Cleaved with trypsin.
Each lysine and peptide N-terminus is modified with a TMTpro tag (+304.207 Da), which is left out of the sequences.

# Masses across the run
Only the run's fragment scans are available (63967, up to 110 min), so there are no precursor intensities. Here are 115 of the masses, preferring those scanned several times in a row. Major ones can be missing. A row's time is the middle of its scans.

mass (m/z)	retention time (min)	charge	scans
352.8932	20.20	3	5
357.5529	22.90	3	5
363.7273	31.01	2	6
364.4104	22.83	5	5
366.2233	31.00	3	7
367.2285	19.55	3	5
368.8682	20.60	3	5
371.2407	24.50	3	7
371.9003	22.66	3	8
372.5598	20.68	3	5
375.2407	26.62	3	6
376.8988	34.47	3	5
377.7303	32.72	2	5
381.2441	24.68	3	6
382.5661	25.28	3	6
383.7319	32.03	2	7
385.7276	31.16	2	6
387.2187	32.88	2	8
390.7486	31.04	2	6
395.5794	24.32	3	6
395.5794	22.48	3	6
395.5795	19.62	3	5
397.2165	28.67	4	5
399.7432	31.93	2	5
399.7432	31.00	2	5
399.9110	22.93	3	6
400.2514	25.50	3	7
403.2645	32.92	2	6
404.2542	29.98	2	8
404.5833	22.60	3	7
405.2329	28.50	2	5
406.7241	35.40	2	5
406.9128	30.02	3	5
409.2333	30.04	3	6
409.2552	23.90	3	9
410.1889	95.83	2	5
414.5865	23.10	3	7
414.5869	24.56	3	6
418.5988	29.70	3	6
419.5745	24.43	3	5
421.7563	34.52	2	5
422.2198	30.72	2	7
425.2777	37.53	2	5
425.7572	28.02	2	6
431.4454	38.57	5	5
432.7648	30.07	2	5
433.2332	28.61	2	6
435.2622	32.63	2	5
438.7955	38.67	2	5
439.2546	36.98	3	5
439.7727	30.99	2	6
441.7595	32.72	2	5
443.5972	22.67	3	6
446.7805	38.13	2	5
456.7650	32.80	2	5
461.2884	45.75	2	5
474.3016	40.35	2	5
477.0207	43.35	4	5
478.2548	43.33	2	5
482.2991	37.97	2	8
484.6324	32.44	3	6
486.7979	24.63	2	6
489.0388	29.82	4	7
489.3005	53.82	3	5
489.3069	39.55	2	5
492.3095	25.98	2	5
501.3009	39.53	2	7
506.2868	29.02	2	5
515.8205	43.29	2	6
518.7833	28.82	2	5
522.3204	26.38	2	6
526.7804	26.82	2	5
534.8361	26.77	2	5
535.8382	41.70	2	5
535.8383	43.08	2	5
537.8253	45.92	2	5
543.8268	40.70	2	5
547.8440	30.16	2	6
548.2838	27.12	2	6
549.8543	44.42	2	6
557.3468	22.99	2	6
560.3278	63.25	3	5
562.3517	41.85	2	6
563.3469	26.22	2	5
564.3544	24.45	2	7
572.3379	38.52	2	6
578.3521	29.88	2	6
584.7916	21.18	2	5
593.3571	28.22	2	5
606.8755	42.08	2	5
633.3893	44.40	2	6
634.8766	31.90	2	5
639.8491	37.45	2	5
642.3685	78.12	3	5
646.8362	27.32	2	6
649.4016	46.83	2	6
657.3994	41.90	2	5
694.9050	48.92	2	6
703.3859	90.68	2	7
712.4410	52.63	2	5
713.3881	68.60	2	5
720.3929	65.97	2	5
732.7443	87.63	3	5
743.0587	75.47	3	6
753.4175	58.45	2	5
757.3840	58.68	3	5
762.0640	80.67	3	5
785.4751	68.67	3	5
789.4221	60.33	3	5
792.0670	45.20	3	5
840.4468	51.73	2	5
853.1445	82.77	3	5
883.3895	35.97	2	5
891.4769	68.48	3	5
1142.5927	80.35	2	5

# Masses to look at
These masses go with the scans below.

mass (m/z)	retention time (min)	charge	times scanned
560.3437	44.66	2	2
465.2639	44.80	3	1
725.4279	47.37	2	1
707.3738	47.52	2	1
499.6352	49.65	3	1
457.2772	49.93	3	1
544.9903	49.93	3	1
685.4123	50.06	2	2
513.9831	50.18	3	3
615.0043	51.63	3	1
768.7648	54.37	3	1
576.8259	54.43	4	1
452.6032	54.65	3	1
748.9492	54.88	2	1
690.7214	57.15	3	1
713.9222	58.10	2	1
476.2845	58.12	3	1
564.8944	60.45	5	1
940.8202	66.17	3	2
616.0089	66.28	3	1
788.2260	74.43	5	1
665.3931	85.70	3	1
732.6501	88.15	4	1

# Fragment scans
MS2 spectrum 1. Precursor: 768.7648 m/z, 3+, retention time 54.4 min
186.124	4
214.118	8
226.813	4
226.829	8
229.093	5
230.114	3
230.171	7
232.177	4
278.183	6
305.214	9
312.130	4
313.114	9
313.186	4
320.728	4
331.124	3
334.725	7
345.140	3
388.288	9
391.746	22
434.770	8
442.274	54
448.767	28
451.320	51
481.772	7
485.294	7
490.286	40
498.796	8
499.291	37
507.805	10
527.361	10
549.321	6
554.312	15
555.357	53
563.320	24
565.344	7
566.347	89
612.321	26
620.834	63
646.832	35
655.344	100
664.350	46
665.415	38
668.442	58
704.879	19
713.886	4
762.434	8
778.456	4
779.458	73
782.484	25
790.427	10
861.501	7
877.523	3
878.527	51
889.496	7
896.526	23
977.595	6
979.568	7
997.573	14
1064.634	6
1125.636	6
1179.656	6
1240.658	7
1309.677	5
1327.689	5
Annotated peaks: 451.320 y1, 566.347 y2, 665.415 y3, 779.458 y4, 878.527 y5, 977.595 y6, 1064.634 y7, 1179.656 y8, 704.879 y10(2+), 442.274 b1, 555.357 b2, 278.183 b2(2+), 668.442 b3, 334.725 b3(2+), 782.484 b4, 391.746 b4(2+), 896.526 b5, 448.767 b5(2+), 997.573 b6, 499.291 b6(2+), 1125.636 b7, 563.320 b7(2+), 1240.658 b8, 620.834 b8(2+), 1327.689 b9, 664.350 b9(2+), 713.886 b10(2+), 549.321 y2-17, 762.434 y4-17, 861.501 y5-17, 979.568 b6-18, 490.286 b6-18(2+), 554.312 b7-18(2+), 612.321 b8-17(2+), 1309.677 b9-18, 655.344 b9-18(2+), 527.361 a2, 186.124 internal VN-28, 214.118 internal VN, 229.093 internal NN, 230.114 internal TQ, 313.114 internal QDS-18, 313.186 internal VVN, 331.124 internal QDS, 345.140 internal TQD, 305.214 whole tag
Sequence: HIINNTQDSVVNVDK
Posterior probability: 99%

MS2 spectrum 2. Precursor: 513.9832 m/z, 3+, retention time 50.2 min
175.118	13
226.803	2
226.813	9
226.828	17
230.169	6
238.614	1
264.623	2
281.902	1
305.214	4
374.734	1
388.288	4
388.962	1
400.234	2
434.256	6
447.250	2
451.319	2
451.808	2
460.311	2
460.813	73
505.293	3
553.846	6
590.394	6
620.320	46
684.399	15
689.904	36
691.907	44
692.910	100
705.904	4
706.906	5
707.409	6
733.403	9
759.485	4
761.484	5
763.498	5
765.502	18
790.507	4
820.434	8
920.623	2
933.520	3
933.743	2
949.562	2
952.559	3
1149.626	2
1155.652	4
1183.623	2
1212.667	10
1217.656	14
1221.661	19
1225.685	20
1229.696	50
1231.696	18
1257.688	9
Annotated peaks: 175.118 y1, 920.623 y5, 460.813 y5(2+), 553.846 y7(2+), 434.256 b1, 505.293 b2, 620.320 b3, 733.403 b4, 820.434 b5, 933.520 b6, 590.394 y2-17, 790.507 y4-17, 451.808 y5-18(2+), 305.214 whole tag
Sequence: EADLSLKR
Posterior probability: 99%

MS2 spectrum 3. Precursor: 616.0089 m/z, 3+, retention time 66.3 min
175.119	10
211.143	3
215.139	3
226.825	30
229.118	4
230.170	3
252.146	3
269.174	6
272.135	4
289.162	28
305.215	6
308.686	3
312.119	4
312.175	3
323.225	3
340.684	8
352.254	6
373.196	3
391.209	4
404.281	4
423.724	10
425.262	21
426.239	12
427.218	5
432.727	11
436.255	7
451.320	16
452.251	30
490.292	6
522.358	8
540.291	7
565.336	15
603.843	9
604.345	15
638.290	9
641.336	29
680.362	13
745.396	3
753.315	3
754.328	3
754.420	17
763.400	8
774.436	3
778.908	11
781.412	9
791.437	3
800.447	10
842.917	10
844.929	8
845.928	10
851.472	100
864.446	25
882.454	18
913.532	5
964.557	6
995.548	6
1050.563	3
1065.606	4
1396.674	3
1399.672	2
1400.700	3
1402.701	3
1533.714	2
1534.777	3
Annotated peaks: 175.119 y1, 312.175 y2, 425.262 y3, 540.291 y4, 641.336 y5, 754.420 y6, 851.472 y7, 426.239 y7(2+), 964.557 y8, 1065.606 y9, 452.251 b1, 565.336 b2, 680.362 b3, 781.412 b4, 882.454 b5, 995.548 b6, 763.400 b4-18, 864.446 b5-18, 211.143 internal LP, 215.139 internal TL, 229.118 internal ID, 427.218 internal PLTD, 305.215 whole tag
Sequence: M[Oxidation]IDTTLPLTDIHR
Posterior probability: 99%

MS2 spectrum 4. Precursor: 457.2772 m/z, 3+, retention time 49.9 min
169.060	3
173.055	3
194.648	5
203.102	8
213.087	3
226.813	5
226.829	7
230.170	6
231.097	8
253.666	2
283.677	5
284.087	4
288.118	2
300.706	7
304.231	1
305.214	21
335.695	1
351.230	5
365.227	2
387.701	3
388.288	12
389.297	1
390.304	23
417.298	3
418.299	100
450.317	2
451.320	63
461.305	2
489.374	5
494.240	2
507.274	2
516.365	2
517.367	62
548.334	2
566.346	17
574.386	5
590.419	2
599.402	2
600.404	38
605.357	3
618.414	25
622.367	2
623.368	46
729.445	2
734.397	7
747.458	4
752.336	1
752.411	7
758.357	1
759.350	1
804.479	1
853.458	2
Annotated peaks: 451.320 y1, 566.346 y2, 283.677 y2(2+), 623.368 y3, 752.411 y4, 853.458 y5, 418.299 b1, 517.367 b2, 618.414 b3, 747.458 b4, 804.479 b5, 548.334 y2-18, 605.357 y3-18, 734.397 y4-18, 600.404 b3-18, 729.445 b4-18, 390.304 a1, 489.374 a2, 590.419 a3, 173.055 internal GD, 203.102 internal TE-28, 213.087 internal TE-18, 231.097 internal TE, 288.118 internal TEG, 305.214 whole tag
Sequence: IVTEGDK
Posterior probability: 99%

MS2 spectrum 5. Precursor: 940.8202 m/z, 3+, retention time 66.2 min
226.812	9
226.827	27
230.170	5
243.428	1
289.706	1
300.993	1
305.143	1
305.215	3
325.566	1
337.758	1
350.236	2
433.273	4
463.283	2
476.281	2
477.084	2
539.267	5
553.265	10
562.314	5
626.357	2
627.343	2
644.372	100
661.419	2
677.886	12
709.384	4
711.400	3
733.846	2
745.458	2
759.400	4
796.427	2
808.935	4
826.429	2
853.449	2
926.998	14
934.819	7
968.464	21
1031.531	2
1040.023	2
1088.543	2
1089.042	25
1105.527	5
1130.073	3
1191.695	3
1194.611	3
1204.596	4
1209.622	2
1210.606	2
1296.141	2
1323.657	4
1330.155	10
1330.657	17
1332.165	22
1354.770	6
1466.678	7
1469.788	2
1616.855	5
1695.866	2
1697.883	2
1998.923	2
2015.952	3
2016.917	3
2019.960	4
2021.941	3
Annotated peaks: 476.281 y4, 644.372 y6, 759.400 y7, 1191.695 y8, 1354.770 y9, 677.886 y9(2+), 1469.788 y10, 1616.855 y11, 808.935 y11(2+), 926.998 y13(2+), 1130.073 y17(2+), 433.273 b1, 562.314 b2, 709.384 b3, 968.464 b6, 1105.527 b7, 553.265 b7(2+), 1204.596 b8, 1466.678 b10, 733.846 b10(2+), 1031.531 b12(2+), 1089.042 b13(2+), 1323.657 b18(2+), 626.357 y6-18, 627.343 y6-17, 934.819 parent-18(3+), 711.400 internal DYK, 826.429 internal DYKD, 305.215 whole tag
Sequence: QEFSGDHVFDYKDPASLTR
Posterior probability: 99%

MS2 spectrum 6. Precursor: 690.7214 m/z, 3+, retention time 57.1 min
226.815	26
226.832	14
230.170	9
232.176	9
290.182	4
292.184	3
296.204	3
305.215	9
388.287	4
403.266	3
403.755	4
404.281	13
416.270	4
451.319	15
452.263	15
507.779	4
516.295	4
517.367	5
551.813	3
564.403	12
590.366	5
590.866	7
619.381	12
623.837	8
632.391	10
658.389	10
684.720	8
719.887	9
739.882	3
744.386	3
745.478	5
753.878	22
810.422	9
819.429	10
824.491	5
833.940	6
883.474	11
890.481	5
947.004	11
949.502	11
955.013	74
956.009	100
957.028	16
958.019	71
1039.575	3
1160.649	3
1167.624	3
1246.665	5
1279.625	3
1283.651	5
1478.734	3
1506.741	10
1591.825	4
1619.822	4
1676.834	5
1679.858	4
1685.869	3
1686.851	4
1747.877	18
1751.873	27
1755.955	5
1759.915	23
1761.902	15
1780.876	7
Annotated peaks: 451.319 y1, 564.403 y2, 824.491 y4, 1039.575 y7, 1167.624 y8, 719.887 y10(2+), 833.940 y12(2+), 404.281 b1, 517.367 b2, 632.391 b3, 452.263 b5(2+), 516.295 b6(2+), 551.813 b7(2+), 1246.665 b9, 623.837 b9(2+), 1506.741 b11, 753.878 b11(2+), 1619.822 b12, 810.422 b12(2+), 507.779 b6-17(2+), 684.720 parent-18(3+), 305.215 whole tag
Sequence: VIDRDQAGSMELK
Posterior probability: 99%

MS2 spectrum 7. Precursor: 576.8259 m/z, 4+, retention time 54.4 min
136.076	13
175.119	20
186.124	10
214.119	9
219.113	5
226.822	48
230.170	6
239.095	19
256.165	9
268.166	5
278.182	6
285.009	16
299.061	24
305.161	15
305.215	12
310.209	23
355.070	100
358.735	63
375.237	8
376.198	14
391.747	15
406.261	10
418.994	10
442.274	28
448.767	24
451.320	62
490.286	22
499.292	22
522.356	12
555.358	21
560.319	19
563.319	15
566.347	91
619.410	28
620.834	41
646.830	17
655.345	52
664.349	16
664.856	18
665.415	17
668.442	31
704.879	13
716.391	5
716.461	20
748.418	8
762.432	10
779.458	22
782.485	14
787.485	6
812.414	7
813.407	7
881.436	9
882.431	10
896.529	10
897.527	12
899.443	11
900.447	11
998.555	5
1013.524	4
The same neutral mass as scan 1, at another charge and at about the same time. Recurring here: that scan's b7(2+), b8(2+), b9(2+), y1, y2, y3, y4 and y10(2+).
Annotated peaks: 451.320 y1, 566.347 y2, 665.415 y3, 779.458 y4, 704.879 y10(2+), 442.274 b1, 555.358 b2, 278.182 b2(2+), 668.442 b3, 782.485 b4, 391.747 b4(2+), 896.529 b5, 448.767 b5(2+), 499.292 b6(2+), 563.319 b7(2+), 620.834 b8(2+), 664.349 b9(2+), 762.432 y4-17, 490.286 b6-18(2+), 655.345 b9-18(2+), 186.124 internal VN-28, 214.119 internal VN, 305.215 whole tag, 664.856 b9(2+) M+1
Sequence: HIINNTQDSVVNVDK
Posterior probability: 99%
Probable co-eluting peptide: TYNESLPPAK, charge 3, m/z 576.67; its peaks: 522.356 y2, 619.410 y3, 716.461 y4, 812.414 b4, 899.443 b5

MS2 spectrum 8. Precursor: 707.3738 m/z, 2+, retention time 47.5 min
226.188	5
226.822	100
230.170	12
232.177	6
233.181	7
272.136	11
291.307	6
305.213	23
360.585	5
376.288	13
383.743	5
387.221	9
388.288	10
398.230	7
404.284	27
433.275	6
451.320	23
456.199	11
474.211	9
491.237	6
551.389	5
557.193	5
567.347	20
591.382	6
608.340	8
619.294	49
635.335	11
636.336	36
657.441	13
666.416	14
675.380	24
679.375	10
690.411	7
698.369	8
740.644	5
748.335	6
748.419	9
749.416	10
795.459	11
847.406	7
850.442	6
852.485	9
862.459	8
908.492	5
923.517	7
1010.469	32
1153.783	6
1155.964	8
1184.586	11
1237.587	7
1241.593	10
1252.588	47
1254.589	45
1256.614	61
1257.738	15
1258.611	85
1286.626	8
Annotated peaks: 491.237 y3, 619.294 y5, 748.335 y6, 847.406 y7, 1010.469 y8, 404.284 b1, 567.347 b2, 666.416 b3, 795.459 b4, 852.485 b5, 923.517 b6, 272.136 y2-17, 474.211 y3-17, 376.288 a1, 698.369 parent-18(2+), 305.213 whole tag
Sequence: VYVEGAW[Oxidation]NR
Posterior probability: 75%
Other contenders: other (prob. 25%)

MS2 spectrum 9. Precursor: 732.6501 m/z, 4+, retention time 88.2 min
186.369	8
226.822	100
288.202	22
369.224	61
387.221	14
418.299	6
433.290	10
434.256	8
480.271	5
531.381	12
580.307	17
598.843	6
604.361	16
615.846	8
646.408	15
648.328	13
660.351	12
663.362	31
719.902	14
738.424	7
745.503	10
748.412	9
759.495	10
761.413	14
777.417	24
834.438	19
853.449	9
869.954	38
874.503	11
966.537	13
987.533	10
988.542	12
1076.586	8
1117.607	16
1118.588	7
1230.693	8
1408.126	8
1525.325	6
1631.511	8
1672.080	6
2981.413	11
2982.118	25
Annotated peaks: 288.202 y2, 648.328 y6, 761.413 y7, 874.503 y8, 1076.586 y10, 433.290 b3(2+), 598.843 b6(2+), 663.362 b7(2+), 719.902 b8(2+), 777.417 b9(2+), 834.438 b10(2+), 869.954 b11(2+), 387.221 internal ALTT
Sequence: GKASEDEIDNALTTLITSGDLR
Posterior probability: 99%
Probable co-eluting peptide: IIDLEDNLLDQQIPPR, charge 3, m/z 732.74; its peaks: 369.224 y3, 531.381 b2, 646.408 b3, 738.424 y6, 759.495 b4, 853.449 y7, 966.537 y8, 1117.607 b7, 1230.693 b8

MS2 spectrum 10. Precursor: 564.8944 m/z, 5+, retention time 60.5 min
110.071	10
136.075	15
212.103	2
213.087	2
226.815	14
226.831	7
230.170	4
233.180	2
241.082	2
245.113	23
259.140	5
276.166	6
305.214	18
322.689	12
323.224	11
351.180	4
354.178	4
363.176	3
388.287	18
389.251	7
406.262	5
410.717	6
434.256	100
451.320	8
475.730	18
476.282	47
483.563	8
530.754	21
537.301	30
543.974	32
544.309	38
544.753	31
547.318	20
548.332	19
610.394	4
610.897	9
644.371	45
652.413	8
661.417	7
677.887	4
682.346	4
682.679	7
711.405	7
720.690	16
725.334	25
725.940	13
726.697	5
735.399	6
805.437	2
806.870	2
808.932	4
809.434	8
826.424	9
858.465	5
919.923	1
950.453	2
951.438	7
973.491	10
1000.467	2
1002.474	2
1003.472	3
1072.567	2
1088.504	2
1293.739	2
Same neutral mass as scan 5, in a different charge state, but 6 min earlier. Shared peaks include scan 5's y4, y6, y9(2+) and y11(2+).
Annotated peaks: 276.166 y2, 389.251 y3, 476.282 y4, 547.318 y5, 644.371 y6, 322.689 y6(2+), 677.887 y9(2+), 735.399 y10(2+), 808.932 y11(2+), 858.465 y12(2+), 259.140 y2-17, 544.309 b2-18, 950.453 b6-18, 951.438 b6-17, 1088.504 b7-17, 544.753 b7-17(2+), 725.334 b10-17(2+), 806.870 b11-17(2+), 826.424 internal DYKD, 110.071 Imm-H, 136.075 Imm-Y, 305.214 whole tag, 809.434 y11(2+) M+1
Sequence: QEFSGDHVFDYKDPASLTR
Posterior probability: 98%

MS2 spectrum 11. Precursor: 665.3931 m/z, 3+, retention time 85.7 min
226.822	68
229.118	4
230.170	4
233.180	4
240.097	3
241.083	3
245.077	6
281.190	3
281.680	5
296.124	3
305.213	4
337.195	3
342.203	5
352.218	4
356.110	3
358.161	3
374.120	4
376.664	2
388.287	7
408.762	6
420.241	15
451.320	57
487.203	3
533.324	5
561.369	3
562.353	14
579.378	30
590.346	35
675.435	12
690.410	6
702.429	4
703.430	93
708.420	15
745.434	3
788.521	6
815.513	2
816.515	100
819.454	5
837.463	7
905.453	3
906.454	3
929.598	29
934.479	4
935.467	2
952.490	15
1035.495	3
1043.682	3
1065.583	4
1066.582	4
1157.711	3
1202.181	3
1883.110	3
Annotated peaks: 451.320 y1, 579.378 y2, 708.420 y3, 837.463 y4, 952.490 y5, 1065.583 y6, 420.241 b1, 533.324 b2, 590.346 b3, 703.430 b4, 816.515 b5, 929.598 b6, 1157.711 b8, 561.369 y2-18, 281.680 y2-17(2+), 690.410 y3-18, 819.454 y4-18, 934.479 y5-18, 935.467 y5-17, 562.353 a3, 675.435 a4, 788.521 a5, 229.118 internal ID, 245.077 internal DE, 342.203 internal IID, 356.110 internal DEE-18, 358.161 internal IDE, 374.120 internal DEE, 487.203 internal IDEE, 305.213 whole tag, 1066.582 y6 M+1
Sequence: DLGLLIIDEEQK
Posterior probability: 99%

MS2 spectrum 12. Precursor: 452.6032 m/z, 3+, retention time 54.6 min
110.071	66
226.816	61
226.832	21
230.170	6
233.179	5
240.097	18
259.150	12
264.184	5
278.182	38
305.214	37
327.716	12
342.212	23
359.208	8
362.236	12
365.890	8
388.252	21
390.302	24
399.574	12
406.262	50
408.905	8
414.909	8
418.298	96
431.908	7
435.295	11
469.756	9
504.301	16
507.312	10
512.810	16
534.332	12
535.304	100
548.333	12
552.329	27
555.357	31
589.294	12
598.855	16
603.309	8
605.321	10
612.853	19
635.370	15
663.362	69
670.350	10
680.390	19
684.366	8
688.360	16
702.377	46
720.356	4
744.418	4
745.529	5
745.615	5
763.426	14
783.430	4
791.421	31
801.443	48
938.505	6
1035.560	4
Annotated peaks: 603.309 y5, 702.377 y6, 801.443 y7, 938.505 y8, 469.756 y8(2+), 418.298 b1, 555.357 b2, 278.182 b2(2+), 327.716 b3(2+), 512.810 b6(2+), 548.333 b7(2+), 612.853 b8(2+), 684.366 y6-18, 783.430 y7-18, 504.301 b6-17(2+), 390.302 a1, 110.071 Imm-H, 305.214 whole tag
Sequence: LHVVRDAEL
Posterior probability: 99%

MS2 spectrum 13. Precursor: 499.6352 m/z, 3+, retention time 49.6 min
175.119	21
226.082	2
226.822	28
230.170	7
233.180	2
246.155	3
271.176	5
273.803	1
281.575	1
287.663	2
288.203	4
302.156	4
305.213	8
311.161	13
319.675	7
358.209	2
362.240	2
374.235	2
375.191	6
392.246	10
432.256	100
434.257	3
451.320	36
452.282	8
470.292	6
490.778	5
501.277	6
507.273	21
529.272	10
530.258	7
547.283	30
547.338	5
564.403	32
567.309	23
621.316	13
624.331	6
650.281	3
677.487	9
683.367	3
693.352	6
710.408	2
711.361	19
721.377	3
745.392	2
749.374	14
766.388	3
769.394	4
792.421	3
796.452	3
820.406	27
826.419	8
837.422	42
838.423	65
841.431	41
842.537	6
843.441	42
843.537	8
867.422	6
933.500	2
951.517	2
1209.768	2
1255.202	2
Annotated peaks: 451.320 y1, 564.403 y2, 677.487 y3, 392.246 b1, 507.273 b2, 621.316 b3, 749.374 b4, 820.406 b5, 933.500 b6, 721.377 a4, 792.421 a5, 305.213 whole tag
Sequence: SDNQAIIK
Posterior probability: 99%

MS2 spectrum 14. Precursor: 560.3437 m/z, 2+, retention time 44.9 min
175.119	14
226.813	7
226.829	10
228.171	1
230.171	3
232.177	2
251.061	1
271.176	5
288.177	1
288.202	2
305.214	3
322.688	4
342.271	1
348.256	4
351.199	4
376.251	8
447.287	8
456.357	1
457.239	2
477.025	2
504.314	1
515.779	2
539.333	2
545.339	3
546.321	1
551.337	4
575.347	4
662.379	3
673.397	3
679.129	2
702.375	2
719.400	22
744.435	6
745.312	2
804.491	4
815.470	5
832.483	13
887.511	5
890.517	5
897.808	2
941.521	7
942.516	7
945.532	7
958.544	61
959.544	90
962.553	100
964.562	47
Annotated peaks: 175.119 y1, 288.202 y2, 545.339 y5, 673.397 y6, 744.435 y7, 376.251 b1, 447.287 b2, 575.347 b3, 662.379 b4, 719.400 b5, 832.483 b6, 271.176 y2-17, 702.375 b5-17, 348.256 a1, 804.491 a6, 551.337 parent-18(2+), 305.214 whole tag
Sequence: AAQSGLLR
Posterior probability: 99%

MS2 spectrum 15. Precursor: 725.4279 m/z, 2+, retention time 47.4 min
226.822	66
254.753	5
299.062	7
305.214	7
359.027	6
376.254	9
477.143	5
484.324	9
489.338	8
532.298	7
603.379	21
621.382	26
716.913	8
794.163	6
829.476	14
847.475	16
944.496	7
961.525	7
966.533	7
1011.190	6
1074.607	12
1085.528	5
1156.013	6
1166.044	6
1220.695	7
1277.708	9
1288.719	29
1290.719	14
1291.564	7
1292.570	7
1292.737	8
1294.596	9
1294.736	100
Annotated peaks: 484.324 y4, 621.382 y5, 847.475 y7, 961.525 y8, 1074.607 y9, 376.254 b1, 489.338 b2, 603.379 b3, 829.476 b5, 966.533 b6, 532.298 b7(2+), 944.496 y8-17, 716.913 parent-17(2+), 305.214 whole tag
Sequence: ALNPEHPVIR
Posterior probability: 99%

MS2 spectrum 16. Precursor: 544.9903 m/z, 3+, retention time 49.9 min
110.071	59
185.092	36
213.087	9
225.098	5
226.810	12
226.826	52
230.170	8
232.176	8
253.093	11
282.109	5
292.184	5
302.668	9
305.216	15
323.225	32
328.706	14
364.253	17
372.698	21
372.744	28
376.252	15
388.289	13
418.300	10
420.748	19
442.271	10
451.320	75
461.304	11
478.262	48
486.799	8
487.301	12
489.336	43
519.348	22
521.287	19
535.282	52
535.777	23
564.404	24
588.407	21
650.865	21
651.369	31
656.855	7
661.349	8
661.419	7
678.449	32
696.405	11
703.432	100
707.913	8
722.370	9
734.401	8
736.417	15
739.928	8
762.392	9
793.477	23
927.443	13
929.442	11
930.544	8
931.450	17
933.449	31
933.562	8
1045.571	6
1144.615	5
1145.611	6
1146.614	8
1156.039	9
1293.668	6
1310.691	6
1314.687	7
Annotated peaks: 451.320 y1, 564.404 y2, 678.449 y3, 793.477 y4, 930.544 y5, 1045.571 y6, 1144.615 y7, 376.252 b1, 489.336 b2, 588.407 b3, 703.432 b4, 420.748 b5(2+), 478.262 b6(2+), 535.282 b7(2+), 661.419 y3-17, 225.098 internal DH-28, 253.093 internal DH, 110.071 Imm-H, 305.216 whole tag, 1145.611 y7 M+1, 1146.614 y7 M+2
Sequence: ALVDHDNIK
Posterior probability: 99%

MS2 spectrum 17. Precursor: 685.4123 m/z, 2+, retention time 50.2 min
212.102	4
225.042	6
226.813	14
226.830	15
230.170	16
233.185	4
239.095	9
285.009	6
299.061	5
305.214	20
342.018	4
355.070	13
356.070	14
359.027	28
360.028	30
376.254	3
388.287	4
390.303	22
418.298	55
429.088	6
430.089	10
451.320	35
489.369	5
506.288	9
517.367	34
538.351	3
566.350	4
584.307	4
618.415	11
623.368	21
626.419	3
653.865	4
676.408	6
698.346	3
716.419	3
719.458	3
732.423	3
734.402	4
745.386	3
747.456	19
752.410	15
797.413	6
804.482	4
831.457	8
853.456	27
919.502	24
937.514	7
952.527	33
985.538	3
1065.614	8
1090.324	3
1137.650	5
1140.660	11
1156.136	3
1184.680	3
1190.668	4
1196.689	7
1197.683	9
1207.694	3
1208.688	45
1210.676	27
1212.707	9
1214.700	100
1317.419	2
Same neutral mass as scan 4, at another charge and at about the same time. Shared peaks include that scan's b3, b4, b5, y1, y2, y3, y4 and y5.
Annotated peaks: 451.320 y1, 566.350 y2, 623.368 y3, 752.410 y4, 853.456 y5, 952.527 y6, 418.298 b1, 517.367 b2, 618.415 b3, 747.456 b4, 804.482 b5, 919.502 b6, 734.402 y4-18, 390.303 a1, 489.369 a2, 719.458 a4, 676.408 parent-18(2+), 305.214 whole tag
Sequence: IVTEGDK
Posterior probability: 99%

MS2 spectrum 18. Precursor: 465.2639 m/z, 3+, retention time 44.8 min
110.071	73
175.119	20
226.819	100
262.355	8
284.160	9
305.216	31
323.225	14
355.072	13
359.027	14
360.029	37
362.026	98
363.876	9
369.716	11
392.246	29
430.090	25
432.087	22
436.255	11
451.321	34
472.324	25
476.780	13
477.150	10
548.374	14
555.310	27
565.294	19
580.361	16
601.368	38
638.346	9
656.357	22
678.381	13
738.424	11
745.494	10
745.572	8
Annotated peaks: 175.119 y1, 472.324 y4, 601.368 y5, 738.424 y6, 369.716 y6(2+), 392.246 b1, 555.310 b2, 656.357 b3, 638.346 b3-18, 110.071 Imm-H, 305.216 whole tag
Sequence: SYTHELIAR
Posterior probability: 99%

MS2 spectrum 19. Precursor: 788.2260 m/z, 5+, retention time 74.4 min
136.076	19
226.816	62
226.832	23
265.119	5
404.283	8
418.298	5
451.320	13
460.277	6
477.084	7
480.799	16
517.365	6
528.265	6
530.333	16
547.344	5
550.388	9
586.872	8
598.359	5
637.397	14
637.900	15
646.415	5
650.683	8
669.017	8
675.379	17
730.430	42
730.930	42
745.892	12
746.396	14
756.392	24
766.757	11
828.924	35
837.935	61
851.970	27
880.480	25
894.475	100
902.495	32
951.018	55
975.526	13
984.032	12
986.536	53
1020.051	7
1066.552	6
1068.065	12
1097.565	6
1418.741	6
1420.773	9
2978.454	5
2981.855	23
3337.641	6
Annotated peaks: none
Sequence: no confident match

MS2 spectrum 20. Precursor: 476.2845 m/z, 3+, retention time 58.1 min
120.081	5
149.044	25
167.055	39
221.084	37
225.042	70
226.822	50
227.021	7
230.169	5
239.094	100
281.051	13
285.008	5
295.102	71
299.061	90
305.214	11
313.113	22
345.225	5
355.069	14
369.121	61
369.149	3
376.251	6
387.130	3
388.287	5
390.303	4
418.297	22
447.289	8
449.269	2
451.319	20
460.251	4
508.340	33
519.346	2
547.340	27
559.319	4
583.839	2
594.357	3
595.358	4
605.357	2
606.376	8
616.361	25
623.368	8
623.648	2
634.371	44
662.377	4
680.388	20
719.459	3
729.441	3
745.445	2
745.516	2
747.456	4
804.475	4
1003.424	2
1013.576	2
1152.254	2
Annotated peaks: 451.319 y1, 508.340 y2, 623.368 y3, 680.388 y4, 418.297 b1, 547.340 b2, 634.371 b3, 747.456 b4, 804.475 b5, 605.357 y3-18, 662.377 y4-18, 616.361 b3-18, 729.441 b4-18, 390.303 a1, 519.346 a2, 606.376 a3, 719.459 a4, 305.214 whole tag
Sequence: IESLGDGK
Posterior probability: 99%

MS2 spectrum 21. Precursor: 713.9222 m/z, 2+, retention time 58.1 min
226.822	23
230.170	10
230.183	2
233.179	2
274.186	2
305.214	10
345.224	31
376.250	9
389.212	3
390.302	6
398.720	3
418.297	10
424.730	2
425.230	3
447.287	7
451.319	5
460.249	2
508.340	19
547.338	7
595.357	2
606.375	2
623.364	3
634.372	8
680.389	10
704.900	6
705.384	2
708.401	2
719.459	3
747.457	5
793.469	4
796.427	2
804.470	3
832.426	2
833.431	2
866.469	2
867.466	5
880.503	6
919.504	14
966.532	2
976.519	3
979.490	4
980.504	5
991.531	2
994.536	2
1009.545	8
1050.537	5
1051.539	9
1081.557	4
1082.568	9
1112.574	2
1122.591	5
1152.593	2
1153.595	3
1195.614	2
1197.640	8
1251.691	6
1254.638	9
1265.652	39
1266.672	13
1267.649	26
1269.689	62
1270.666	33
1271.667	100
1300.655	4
The same neutral mass as scan 20, in a different charge state and at about the same time. Shared peaks include scan 20's b2, b3, b4, b5, y1, y2, y3 and y4.
Annotated peaks: 451.319 y1, 508.340 y2, 623.364 y3, 680.389 y4, 793.469 y5, 880.503 y6, 1009.545 y7, 418.297 b1, 547.338 b2, 634.372 b3, 747.457 b4, 804.470 b5, 919.504 b6, 976.519 b7, 991.531 y7-18, 390.302 a1, 606.375 a3, 719.459 a4, 305.214 whole tag
Sequence: IESLGDGK
Posterior probability: 99%
Probable co-eluting peptide: AAFNSAVDAVR, charge 2, m/z 712.89; its peaks: 274.186 y2, 345.224 y3, 447.287 b2, 460.249 y4, 708.401 b4, 866.469 b6

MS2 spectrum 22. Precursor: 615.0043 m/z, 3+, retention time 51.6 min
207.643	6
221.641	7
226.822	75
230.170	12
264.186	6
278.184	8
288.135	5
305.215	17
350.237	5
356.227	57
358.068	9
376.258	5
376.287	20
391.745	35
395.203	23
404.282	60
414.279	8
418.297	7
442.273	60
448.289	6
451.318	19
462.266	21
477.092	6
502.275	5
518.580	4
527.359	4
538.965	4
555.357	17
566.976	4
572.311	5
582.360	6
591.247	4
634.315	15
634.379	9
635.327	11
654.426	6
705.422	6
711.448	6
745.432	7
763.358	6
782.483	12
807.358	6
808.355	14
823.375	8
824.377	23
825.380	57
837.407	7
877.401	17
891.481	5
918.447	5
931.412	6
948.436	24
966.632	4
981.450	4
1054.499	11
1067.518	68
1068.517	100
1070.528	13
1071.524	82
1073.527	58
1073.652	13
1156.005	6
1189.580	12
Annotated peaks: 462.266 y4, 634.315 y6, 763.358 y7, 877.401 y8, 948.436 y9, 1189.580 y12, 442.273 b1, 221.641 b1(2+), 555.357 b2, 278.184 b2(2+), 654.426 b3, 711.448 b4, 356.227 b4(2+), 782.483 b5, 391.745 b5(2+), 448.289 b6(2+), 931.412 y9-17, 414.279 a1, 527.359 a2, 305.215 whole tag
Sequence: HIVGAIANEGDISSR
Posterior probability: 99%

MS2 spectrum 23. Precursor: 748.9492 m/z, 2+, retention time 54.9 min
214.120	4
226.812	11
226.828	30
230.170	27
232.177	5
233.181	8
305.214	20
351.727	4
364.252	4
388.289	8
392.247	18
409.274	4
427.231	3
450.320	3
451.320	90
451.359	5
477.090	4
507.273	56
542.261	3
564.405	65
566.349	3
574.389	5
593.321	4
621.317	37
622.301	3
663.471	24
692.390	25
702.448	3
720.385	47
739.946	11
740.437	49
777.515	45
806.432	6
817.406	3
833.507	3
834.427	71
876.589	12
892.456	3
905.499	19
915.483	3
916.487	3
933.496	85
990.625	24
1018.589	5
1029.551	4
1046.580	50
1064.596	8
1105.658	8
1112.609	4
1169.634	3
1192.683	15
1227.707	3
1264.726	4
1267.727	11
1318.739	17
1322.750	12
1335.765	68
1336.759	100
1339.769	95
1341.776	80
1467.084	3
Annotated peaks: 451.320 y1, 564.405 y2, 663.471 y3, 777.515 y4, 876.589 y5, 990.625 y6, 1105.658 y7, 392.247 b1, 507.273 b2, 621.317 b3, 720.385 b4, 834.427 b5, 933.496 b6, 1046.580 b7, 817.406 b5-17, 915.483 b6-18, 1029.551 b7-17, 364.252 a1, 593.321 a3, 692.390 a4, 806.432 a5, 905.499 a6, 1018.589 a7, 739.946 parent-18(2+), 740.437 parent-17(2+), 214.120 internal NV, 427.231 internal NVNV, 305.214 whole tag, 916.487 b6-18 M+1
Sequence: SDNVNVLK
Posterior probability: 99%

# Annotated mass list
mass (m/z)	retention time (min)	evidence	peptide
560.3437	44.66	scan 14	AAQSGLLR
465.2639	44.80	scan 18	SYTHELIAR
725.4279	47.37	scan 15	ALNPEHPVIR
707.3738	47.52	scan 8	VYVEGAW[Oxidation]NR (uncertain)
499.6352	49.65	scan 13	SDNQAIIK
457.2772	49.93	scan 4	IVTEGDK
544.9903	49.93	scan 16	ALVDHDNIK
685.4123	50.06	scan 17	IVTEGDK
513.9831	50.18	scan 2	EADLSLKR
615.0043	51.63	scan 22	HIVGAIANEGDISSR
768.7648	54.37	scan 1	HIINNTQDSVVNVDK
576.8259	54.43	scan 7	HIINNTQDSVVNVDK
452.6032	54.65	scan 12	LHVVRDAEL
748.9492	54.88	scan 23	SDNVNVLK
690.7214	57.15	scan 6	VIDRDQAGSMELK
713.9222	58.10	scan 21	IESLGDGK
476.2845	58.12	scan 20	IESLGDGK
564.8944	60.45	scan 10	QEFSGDHVFDYKDPASLTR
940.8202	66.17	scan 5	QEFSGDHVFDYKDPASLTR
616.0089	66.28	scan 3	M[Oxidation]IDTTLPLTDIHR
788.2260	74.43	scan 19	unlabelled
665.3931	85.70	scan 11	DLGLLIIDEEQK
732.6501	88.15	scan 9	GKASEDEIDNALTTLITSGDLR